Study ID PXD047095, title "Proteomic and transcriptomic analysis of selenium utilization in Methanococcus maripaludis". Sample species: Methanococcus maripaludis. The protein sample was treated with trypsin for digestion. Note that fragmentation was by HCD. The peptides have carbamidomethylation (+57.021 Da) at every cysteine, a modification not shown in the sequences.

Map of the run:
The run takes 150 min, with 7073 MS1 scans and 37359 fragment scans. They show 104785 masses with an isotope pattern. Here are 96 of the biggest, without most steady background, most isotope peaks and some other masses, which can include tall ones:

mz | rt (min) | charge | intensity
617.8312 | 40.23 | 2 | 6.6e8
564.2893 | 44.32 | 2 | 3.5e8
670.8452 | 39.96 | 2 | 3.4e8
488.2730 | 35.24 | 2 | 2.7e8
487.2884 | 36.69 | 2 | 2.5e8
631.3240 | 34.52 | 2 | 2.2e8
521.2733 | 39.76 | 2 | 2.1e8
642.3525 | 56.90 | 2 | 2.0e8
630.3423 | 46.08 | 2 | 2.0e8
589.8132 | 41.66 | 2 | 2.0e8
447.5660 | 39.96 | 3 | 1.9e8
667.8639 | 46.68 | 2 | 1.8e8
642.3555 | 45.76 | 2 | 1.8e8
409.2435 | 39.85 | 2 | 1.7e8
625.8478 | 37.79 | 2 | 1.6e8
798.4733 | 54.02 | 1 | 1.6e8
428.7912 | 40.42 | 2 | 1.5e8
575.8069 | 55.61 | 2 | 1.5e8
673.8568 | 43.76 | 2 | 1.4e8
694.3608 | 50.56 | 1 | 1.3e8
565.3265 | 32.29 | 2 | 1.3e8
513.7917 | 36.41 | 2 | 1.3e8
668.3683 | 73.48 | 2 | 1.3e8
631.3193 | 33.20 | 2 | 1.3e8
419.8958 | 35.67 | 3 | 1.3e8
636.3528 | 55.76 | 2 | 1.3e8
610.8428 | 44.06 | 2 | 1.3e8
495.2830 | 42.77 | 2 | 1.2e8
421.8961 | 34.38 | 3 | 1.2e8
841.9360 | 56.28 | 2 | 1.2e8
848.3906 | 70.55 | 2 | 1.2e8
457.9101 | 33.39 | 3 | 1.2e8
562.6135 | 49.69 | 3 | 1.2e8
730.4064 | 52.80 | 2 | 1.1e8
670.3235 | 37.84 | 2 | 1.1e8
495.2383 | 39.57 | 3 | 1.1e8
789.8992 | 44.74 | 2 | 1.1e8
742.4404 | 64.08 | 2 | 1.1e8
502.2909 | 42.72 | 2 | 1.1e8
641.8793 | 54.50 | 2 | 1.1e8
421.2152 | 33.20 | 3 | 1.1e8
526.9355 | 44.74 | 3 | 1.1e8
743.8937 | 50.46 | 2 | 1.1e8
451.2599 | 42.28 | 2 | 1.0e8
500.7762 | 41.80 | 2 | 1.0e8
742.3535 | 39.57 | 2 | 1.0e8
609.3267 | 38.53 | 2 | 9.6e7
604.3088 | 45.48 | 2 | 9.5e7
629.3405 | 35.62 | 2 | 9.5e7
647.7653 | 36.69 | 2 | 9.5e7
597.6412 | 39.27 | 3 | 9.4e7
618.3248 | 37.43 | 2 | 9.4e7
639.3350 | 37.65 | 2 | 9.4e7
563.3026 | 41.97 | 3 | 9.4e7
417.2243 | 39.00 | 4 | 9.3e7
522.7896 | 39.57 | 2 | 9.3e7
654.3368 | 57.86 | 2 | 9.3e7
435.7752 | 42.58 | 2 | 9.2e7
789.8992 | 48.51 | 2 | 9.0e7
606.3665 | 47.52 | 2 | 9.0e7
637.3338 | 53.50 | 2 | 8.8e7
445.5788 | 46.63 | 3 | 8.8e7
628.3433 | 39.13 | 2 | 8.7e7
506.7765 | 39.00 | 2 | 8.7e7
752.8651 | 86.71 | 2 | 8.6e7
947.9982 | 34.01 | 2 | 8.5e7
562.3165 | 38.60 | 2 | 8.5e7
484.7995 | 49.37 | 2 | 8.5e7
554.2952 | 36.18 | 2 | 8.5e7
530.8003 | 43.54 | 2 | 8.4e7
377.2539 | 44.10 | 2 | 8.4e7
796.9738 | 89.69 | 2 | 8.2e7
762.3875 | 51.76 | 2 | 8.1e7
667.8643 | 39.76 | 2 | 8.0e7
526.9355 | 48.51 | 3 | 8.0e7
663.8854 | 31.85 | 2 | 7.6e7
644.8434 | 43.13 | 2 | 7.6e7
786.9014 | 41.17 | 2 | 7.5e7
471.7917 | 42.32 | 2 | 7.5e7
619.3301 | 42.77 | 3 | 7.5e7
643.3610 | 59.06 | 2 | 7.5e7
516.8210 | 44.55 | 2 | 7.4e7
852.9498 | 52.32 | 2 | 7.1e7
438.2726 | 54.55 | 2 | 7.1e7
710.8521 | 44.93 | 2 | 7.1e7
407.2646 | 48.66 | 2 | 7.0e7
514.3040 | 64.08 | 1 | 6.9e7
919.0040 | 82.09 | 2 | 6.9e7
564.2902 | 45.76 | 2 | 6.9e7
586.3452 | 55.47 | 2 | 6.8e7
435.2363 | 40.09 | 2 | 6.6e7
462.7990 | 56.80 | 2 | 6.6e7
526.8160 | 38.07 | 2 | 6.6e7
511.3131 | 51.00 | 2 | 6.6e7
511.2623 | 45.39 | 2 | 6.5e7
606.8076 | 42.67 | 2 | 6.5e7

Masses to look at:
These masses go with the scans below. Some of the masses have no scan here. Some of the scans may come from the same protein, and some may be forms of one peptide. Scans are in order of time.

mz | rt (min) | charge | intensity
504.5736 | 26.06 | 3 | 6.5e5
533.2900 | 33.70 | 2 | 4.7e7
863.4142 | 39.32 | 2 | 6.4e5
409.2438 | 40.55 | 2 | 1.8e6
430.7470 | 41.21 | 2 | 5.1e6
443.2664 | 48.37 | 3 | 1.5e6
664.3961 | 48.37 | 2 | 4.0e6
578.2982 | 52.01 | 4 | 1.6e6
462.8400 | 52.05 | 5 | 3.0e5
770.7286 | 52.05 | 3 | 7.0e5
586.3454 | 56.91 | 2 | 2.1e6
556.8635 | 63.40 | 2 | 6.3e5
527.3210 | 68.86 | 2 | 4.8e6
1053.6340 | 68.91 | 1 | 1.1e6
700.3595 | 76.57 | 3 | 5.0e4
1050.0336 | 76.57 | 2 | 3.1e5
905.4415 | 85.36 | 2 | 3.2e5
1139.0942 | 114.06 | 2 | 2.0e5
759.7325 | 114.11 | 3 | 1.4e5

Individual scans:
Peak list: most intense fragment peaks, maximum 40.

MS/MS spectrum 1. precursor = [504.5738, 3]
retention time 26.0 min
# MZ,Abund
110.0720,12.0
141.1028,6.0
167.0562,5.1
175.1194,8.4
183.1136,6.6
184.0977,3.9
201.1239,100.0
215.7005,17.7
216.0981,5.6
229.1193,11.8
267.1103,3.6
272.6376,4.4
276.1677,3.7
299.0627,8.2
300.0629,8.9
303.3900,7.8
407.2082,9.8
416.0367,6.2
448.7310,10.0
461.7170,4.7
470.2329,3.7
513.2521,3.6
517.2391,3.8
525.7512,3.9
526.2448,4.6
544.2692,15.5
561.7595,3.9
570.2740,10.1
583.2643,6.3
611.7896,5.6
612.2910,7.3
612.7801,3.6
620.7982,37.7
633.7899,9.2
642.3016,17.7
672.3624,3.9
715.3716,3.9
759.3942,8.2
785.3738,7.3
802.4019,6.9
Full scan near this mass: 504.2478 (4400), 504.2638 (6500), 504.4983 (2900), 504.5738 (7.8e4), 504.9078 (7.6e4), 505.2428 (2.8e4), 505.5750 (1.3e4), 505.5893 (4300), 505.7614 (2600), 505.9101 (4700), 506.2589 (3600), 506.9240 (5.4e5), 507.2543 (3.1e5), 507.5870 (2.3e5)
Putative peptide: no confident match

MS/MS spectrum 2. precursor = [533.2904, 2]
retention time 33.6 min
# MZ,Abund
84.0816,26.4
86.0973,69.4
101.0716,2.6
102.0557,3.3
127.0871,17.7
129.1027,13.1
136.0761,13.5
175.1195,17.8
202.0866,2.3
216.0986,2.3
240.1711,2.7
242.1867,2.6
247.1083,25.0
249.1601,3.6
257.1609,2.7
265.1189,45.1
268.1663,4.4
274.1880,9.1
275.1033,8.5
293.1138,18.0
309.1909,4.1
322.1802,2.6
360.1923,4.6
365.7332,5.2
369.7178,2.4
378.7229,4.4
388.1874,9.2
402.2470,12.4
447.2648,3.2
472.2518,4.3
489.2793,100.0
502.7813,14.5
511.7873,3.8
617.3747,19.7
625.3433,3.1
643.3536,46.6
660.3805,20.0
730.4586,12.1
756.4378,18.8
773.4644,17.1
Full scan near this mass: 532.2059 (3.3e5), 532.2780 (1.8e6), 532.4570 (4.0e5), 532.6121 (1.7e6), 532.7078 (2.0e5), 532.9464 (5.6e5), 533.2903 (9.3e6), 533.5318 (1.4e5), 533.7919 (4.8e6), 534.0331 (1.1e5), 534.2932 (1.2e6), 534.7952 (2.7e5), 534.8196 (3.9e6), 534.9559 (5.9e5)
Putative peptide: none found

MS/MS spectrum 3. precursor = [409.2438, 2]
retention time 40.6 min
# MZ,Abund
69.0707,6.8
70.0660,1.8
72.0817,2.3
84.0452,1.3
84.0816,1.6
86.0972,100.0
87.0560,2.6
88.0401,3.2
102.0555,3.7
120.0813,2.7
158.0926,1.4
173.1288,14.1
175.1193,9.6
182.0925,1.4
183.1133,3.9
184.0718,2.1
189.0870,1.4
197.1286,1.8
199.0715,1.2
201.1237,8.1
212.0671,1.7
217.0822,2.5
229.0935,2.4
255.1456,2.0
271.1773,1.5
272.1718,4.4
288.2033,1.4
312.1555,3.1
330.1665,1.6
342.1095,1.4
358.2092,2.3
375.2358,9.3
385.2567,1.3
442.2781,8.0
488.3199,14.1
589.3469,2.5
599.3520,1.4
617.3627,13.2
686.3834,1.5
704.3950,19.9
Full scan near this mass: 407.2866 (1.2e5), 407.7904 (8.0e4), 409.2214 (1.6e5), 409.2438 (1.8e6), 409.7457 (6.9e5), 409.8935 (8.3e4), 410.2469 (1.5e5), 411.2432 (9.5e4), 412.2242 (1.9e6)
Putative peptide: ISEISLR 99%
Source protein: Small ribosomal subunit protein eS1 (rps3ae, Q6LZG0)
Interpreted peaks:
immonium L/I 86.0972
y(6) 704.3950
a(2) 173.1288
y(4) 488.3199
y(5) 617.3627
y(1) 175.1193
y(3) 375.2358
b(2) 201.1237
b(2)-H2O 183.1133
immonium E 102.0555
b(3)-H2O 312.1555
int SE 217.0822
y(3)-NH3 358.2092
b(3) 330.1665
y(6)-H2O 686.3834
y(2)-NH3 271.1773
int SE-CO 189.0870
y(1)-NH3 158.0926
y(5)-H2O 599.3520
y(2) 288.2033
immonium E-H2O 84.0452
int SE-H2O 199.0715

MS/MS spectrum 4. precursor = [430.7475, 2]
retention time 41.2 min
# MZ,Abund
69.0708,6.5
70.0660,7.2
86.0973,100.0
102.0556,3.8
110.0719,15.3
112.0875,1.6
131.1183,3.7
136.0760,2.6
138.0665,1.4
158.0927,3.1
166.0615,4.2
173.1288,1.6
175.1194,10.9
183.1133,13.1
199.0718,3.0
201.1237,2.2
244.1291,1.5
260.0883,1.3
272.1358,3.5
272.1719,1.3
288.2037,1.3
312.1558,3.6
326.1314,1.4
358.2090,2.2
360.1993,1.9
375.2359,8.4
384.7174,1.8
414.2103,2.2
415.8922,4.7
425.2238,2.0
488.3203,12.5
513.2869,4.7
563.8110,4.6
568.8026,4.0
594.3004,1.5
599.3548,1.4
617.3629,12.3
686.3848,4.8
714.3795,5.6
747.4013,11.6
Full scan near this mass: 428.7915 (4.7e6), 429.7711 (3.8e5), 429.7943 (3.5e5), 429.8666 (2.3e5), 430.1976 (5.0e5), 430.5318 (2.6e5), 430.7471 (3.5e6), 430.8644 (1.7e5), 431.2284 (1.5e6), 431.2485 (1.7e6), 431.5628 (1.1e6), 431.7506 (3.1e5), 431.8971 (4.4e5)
Putative peptide: (carb)-ISEISLR 30%
Source protein: Small ribosomal subunit protein eS1 (rps3ae, Q6LZG0), if the peptide is right
Interpreted peaks:
immonium L/I 86.0973
int IS-H2O 183.1133
y(4) 488.3203
y(5) 617.3629
y(1) 175.1194
y(3) 375.2359
immonium E 102.0556
y(1)-NH3 158.0927
int IS 201.1237
y(3)-NH3 358.2090
int IS-CO 173.1288
immonium R-NH3 112.0875
b(2) 244.1291
y(5)-H2O 599.3548
y(2) 288.2037

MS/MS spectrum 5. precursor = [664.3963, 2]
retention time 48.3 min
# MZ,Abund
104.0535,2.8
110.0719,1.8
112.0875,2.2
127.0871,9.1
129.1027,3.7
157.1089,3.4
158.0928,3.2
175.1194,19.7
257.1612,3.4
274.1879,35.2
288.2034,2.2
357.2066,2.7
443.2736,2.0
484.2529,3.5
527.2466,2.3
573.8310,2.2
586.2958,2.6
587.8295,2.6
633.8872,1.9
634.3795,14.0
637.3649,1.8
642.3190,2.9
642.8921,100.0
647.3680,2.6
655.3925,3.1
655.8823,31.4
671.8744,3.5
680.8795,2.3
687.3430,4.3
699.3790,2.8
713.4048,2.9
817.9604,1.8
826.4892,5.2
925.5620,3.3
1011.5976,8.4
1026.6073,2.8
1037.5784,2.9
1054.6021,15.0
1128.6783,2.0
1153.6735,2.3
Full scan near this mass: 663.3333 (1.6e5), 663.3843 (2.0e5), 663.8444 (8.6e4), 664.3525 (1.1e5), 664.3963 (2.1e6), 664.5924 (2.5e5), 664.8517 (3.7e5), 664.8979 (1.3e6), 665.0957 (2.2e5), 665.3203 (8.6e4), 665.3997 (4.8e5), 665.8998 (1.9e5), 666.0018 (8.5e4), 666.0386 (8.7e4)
Putative peptide: RSK(carb)INAIVEVR 85%
Source protein: Small ribosomal subunit protein eS1 (rps3ae, Q6LZG0)
Interpreted peaks:
y(2) 274.1879
p-NH3^2 655.8823
y(1) 175.1194
b(9) 1054.6021
b(7) 826.4892
y(1)-H2O 157.1089
y(2)-NH3 257.1612
b(8) 925.5620
y(1)-NH3 158.0928
p-H2O^2 655.3925
b(9)-NH3 1037.5784
b(6) 713.4048
a(9) 1026.6073
b(6)^2 357.2066
b(10) 1153.6735
immonium R-NH3 112.0875

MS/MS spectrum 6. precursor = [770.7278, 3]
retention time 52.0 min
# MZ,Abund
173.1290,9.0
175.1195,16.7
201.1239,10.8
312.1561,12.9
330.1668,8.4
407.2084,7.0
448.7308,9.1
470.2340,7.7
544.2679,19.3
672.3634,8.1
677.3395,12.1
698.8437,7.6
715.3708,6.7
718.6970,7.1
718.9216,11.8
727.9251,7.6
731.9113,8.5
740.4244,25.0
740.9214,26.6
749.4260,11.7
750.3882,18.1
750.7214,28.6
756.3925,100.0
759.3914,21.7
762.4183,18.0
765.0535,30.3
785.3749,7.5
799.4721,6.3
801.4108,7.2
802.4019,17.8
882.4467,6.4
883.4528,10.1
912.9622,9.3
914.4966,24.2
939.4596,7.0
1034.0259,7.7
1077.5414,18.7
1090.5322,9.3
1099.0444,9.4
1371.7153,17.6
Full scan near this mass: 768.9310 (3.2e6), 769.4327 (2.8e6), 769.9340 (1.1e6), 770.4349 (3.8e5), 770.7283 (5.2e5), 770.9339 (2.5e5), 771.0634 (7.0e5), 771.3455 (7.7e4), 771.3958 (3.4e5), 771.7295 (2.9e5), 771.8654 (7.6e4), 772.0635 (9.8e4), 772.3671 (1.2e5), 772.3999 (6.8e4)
Compared with scan 3, this peptide measures about 1492.69 Da heavier. The peaks in common include scan 3's b(2), b(3) and y(1).
Putative peptide: ISEISLRDLTNEHSK(carb)HMTR 90%
Source protein: Small ribosomal subunit protein eS1 (rps3ae, Q6LZG0)
Interpreted peaks:
p-NH3^3 765.0535
b(8) 914.4966
y(4) 544.2679
y(6) 802.4019
b(12) 1371.7153
y(1) 175.1195
b(3)-H2O 312.1561
b(2) 201.1239
y(18)^2 1099.0444
y(18)-NH3^2 1090.5322
a(2) 173.1290
b(3) 330.1668
y(7)^2 470.2340
y(11)^2 698.8437
y(6)-NH3 785.3749
y(7) 939.4596
y(3) 407.2084
y(5) 715.3708
b(7) 799.4721

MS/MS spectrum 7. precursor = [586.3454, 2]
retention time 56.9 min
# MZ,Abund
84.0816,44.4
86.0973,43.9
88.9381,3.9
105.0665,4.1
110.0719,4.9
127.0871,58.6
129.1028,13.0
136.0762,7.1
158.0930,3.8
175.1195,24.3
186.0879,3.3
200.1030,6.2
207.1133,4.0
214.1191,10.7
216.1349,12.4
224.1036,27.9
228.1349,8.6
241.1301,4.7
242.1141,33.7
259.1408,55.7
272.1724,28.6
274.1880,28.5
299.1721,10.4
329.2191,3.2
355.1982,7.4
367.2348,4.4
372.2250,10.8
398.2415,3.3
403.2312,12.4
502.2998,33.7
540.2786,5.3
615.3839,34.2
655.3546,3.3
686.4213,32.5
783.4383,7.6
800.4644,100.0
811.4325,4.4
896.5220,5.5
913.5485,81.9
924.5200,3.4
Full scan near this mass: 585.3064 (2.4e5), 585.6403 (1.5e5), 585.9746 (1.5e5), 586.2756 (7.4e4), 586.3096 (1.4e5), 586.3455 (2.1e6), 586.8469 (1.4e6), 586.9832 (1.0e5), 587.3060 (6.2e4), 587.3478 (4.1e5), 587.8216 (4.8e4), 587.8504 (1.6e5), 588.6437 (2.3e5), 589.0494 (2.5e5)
Putative peptide: SK(carb)INAIVEVR 85%
Source protein: Small ribosomal subunit protein eS1 (rps3ae, Q6LZG0)
Interpreted peaks:
y(7) 800.4644
y(8) 913.5485
b(2) 259.1408
immonium L/I 86.0973
y(5) 615.3839
b(2)-NH3 242.1141
y(4) 502.2998
y(6) 686.4213
y(2) 274.1880
y(1) 175.1195
y(3) 403.2312
b(3) 372.2250
int INA 299.1721
int IN 228.1349
y(7)-NH3 783.4383
b(3)-NH3 355.1982
y(8)-NH3 896.5220
b(5)-NH3 540.2786
b(2)-H2O 241.1301
y(1)-NH3 158.0930
int NAIV 398.2415
int NA 186.0879

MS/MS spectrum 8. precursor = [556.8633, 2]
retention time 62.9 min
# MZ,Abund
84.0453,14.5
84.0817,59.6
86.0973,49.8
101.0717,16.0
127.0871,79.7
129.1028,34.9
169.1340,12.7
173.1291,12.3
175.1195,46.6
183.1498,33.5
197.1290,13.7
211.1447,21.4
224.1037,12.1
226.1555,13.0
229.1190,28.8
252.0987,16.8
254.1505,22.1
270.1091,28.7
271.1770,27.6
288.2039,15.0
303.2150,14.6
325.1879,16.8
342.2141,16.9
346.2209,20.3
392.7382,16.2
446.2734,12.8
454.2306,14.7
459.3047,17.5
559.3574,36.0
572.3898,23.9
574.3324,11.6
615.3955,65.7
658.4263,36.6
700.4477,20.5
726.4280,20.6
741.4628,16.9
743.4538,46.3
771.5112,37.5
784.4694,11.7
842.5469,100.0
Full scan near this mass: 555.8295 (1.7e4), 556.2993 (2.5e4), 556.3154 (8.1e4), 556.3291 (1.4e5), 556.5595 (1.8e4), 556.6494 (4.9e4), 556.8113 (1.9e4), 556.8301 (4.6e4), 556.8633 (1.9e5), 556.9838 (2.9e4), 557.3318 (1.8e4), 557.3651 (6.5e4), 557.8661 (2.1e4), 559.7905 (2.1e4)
Putative peptide: VK(carb)ALVLTAVR 80% or (carb)-VKALVLTAVR 5%
The fragments leave the site open.
Source protein: Small ribosomal subunit protein eS1 (rps3ae, Q6LZG0)
Interpreted peaks under the best match:
y(8) 842.5469
immonium L/I 86.0973
y(1) 175.1195
y(7) 771.5112
y(6) 658.4263
y(5) 559.3574
b(2) 271.1770
b(2)-NH3 254.1505
b(3) 342.2141
b(3)-NH3 325.1879
y(4) 446.2734

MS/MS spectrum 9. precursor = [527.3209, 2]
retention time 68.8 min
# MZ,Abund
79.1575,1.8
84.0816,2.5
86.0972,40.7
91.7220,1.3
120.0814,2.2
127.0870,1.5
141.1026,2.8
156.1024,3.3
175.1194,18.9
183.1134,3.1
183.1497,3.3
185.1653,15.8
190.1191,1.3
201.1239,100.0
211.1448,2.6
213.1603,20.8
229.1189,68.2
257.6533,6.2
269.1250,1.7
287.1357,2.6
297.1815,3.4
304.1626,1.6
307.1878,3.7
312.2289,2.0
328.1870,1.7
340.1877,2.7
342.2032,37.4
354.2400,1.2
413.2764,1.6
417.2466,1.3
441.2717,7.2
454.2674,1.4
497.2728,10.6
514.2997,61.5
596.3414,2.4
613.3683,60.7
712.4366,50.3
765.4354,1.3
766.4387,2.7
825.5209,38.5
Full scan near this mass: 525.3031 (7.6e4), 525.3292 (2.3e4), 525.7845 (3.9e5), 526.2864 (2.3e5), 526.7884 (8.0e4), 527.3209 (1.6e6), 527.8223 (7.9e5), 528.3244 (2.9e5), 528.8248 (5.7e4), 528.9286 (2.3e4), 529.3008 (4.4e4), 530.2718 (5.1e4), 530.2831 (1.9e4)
Putative peptide: DILVVPIER 99%
Source protein: ATP phosphoribosyltransferase (hisG, P60807)
Interpreted peaks:
a(2) 201.1239
b(2) 229.1189
y(4) 514.2997
y(5) 613.3683
y(6) 712.4366
immonium L/I 86.0972
y(7) 825.5209
b(3) 342.2032
int LV 213.1603
y(1) 175.1194
int LV-CO 185.1653
y(4)-NH3 497.2728
b(4) 441.2717
y(4)^2 257.6533
y(5)^2 307.1878
int PI-CO 183.1497
int PIE 340.1877
y(2)-NH3 287.1357
int PI 211.1448
y(5)-NH3 596.3414
int LVV 312.2289
y(2) 304.1626
a(4) 413.2764
y(3) 417.2466

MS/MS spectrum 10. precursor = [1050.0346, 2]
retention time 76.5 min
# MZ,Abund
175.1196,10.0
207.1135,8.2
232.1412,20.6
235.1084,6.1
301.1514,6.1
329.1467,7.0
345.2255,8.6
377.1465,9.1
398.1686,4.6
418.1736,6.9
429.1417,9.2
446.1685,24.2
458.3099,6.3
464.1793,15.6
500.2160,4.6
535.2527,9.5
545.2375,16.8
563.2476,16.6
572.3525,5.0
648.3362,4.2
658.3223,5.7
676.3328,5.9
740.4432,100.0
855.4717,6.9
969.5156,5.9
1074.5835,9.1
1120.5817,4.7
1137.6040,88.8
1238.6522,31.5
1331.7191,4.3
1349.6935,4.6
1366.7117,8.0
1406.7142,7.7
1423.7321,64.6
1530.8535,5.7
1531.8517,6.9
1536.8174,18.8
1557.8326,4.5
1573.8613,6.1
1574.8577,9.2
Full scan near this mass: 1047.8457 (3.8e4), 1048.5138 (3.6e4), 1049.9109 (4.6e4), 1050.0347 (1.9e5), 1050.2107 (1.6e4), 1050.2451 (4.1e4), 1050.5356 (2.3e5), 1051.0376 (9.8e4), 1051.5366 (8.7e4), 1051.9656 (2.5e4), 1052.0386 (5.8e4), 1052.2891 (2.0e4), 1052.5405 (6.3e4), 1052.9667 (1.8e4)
Putative peptide: SFGGDVIGQTPANDPANLIGR 99%
Source protein: Small ribosomal subunit protein eS1 (rps3ae, Q6LZG0)
Interpreted peaks:
y(7) 740.4432
y(11) 1137.6040
y(14) 1423.7321
y(12) 1238.6522
b(5)-H2O 446.1685
y(2) 232.1412
y(15) 1536.8174
b(6)-H2O 545.2375
b(6) 563.2476
b(5) 464.1793
y(1) 175.1196
a(6) 535.2527
int FGGD 377.1465
y(3) 345.2255
a(2) 207.1135
y(13) 1366.7117
y(14)-NH3 1406.7142
int GGDV 329.1467
y(8) 855.4717
y(4) 458.3099
b(2) 235.1084
b(7) 676.3328
y(9) 969.5156
b(7)-H2O 658.3223
y(5) 572.3525
y(11)-NH3 1120.5817
y(13)-NH3 1349.6935
int PAND 398.1686
a(7) 648.3362

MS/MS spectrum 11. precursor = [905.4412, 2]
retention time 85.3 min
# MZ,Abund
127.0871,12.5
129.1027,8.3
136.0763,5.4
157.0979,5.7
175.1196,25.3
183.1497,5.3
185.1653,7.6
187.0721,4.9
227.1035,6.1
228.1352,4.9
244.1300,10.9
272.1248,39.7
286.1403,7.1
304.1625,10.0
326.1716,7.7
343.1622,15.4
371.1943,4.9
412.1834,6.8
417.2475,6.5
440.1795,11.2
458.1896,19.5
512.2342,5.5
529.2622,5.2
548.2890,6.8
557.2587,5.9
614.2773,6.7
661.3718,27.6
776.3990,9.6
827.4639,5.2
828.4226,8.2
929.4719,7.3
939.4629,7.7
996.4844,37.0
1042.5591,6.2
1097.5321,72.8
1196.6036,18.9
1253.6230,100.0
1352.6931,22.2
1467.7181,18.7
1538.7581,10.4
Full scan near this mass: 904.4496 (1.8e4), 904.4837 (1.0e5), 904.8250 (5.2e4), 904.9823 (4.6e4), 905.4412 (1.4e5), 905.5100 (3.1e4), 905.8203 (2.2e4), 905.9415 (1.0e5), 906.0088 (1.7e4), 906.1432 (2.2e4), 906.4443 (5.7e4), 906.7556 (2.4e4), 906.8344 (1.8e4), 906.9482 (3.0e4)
Putative peptide: DGVADVGVTGYDLMLER 99%
Source protein: ATP phosphoribosyltransferase (hisG, P60807)
Interpreted peaks:
y(11) 1253.6230
y(9) 1097.5321
b(3) 272.1248
y(8) 996.4844
y(5) 661.3718
y(1) 175.1196
y(12) 1352.6931
b(5) 458.1896
y(10) 1196.6036
y(13) 1467.7181
b(4) 343.1622
b(5)-H2O 440.1795
a(3) 244.1300
y(14) 1538.7581
y(2) 304.1625
y(6) 776.3990
int GV-CO 129.1027
y(7) 939.4629
int VAD 286.1403
y(4) 548.2890
b(7) 614.2773
y(3) 417.2475
b(6) 557.2587
int GV 157.0979
immonium Y 136.0763
a(6) 529.2622
int AD 187.0721
int GVA 228.1352
int DVGV 371.1943

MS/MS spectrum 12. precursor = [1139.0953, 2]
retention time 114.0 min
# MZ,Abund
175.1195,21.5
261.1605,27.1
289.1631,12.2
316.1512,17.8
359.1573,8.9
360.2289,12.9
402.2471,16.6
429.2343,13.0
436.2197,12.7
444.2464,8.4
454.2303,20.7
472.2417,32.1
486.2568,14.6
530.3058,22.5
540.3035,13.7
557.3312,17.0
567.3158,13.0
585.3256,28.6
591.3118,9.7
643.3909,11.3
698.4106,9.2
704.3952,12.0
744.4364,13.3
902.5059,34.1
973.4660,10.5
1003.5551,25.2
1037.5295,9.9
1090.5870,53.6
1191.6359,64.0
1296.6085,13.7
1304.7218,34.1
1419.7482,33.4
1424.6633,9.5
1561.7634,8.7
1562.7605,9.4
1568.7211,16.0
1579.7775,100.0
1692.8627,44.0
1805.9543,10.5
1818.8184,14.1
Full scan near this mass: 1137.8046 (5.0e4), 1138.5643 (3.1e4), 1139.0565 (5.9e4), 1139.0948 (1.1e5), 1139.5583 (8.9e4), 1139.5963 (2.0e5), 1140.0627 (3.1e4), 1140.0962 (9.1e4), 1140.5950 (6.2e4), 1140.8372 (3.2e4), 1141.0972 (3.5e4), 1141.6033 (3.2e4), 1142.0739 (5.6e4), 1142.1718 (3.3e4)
Putative peptide: IGVSDLICDLTSTGTTLQLNR 99%
Source protein: ATP phosphoribosyltransferase (hisG, P60807)
Interpreted peaks:
y(14) 1579.7775
y(11) 1191.6359
y(10) 1090.5870
y(15) 1692.8627
y(8) 902.5059
y(12) 1304.7218
y(13) 1419.7482
b(5) 472.2417
b(6) 585.3256
y(9) 1003.5551
y(4) 530.3058
y(1) 175.1195
b(5)-H2O 454.2303
int SDL 316.1512
a(6) 557.3312
y(3) 402.2471
y(6) 744.4364
int SDLI 429.2343
b(6)-H2O 567.3158
y(2) 289.1631
y(5) 643.3909
y(16) 1805.9543
b(9) 973.4660
y(14)-NH3 1562.7605
b(7) 698.4106
int GVSD 359.1573
y(14)-H2O 1561.7634
a(5) 444.2464

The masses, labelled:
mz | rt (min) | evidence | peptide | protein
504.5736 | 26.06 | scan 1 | unknown | -
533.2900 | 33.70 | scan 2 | unknown | -
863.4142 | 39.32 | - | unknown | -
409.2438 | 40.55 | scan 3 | ISEISLR | rps3ae
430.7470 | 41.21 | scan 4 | (carb)-ISEISLR (only a guess) | rps3ae, if the peptide is right
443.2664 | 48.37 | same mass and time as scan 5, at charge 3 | RSK(carb)INAIVEVR | rps3ae
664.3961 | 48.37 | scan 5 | RSK(carb)INAIVEVR | rps3ae
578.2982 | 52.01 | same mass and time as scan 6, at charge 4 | ISEISLRDLTNEHSK(carb)HMTR | rps3ae
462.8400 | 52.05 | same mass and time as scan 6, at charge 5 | ISEISLRDLTNEHSK(carb)HMTR | rps3ae
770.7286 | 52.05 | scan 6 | ISEISLRDLTNEHSK(carb)HMTR | rps3ae
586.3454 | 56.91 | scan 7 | SK(carb)INAIVEVR | rps3ae
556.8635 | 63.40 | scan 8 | VK(carb)ALVLTAVR (site uncertain) | rps3ae
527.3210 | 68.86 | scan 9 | DILVVPIER | hisG
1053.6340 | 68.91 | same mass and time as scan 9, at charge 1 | DILVVPIER | hisG
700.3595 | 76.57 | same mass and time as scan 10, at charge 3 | SFGGDVIGQTPANDPANLIGR | rps3ae
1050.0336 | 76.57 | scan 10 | SFGGDVIGQTPANDPANLIGR | rps3ae
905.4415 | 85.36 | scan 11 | DGVADVGVTGYDLMLER | hisG
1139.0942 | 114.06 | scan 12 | IGVSDLICDLTSTGTTLQLNR | hisG
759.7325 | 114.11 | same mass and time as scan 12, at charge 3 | IGVSDLICDLTSTGTTLQLNR | hisG

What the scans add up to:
- Scans 3, 5, 6, 7, 8 and 10: 6 peptides of Small ribosomal subunit protein eS1 (rps3ae, Q6LZG0). These scans cover residues 32-71, 106-116 and 125-134 of its 225 residues. Scan 4 may belong here too.
- Scans 9, 11 and 12: 3 peptides of ATP phosphoribosyltransferase (hisG, P60807). These scans cover residues 59-75, 150-170 and 278-286 of its 288 residues.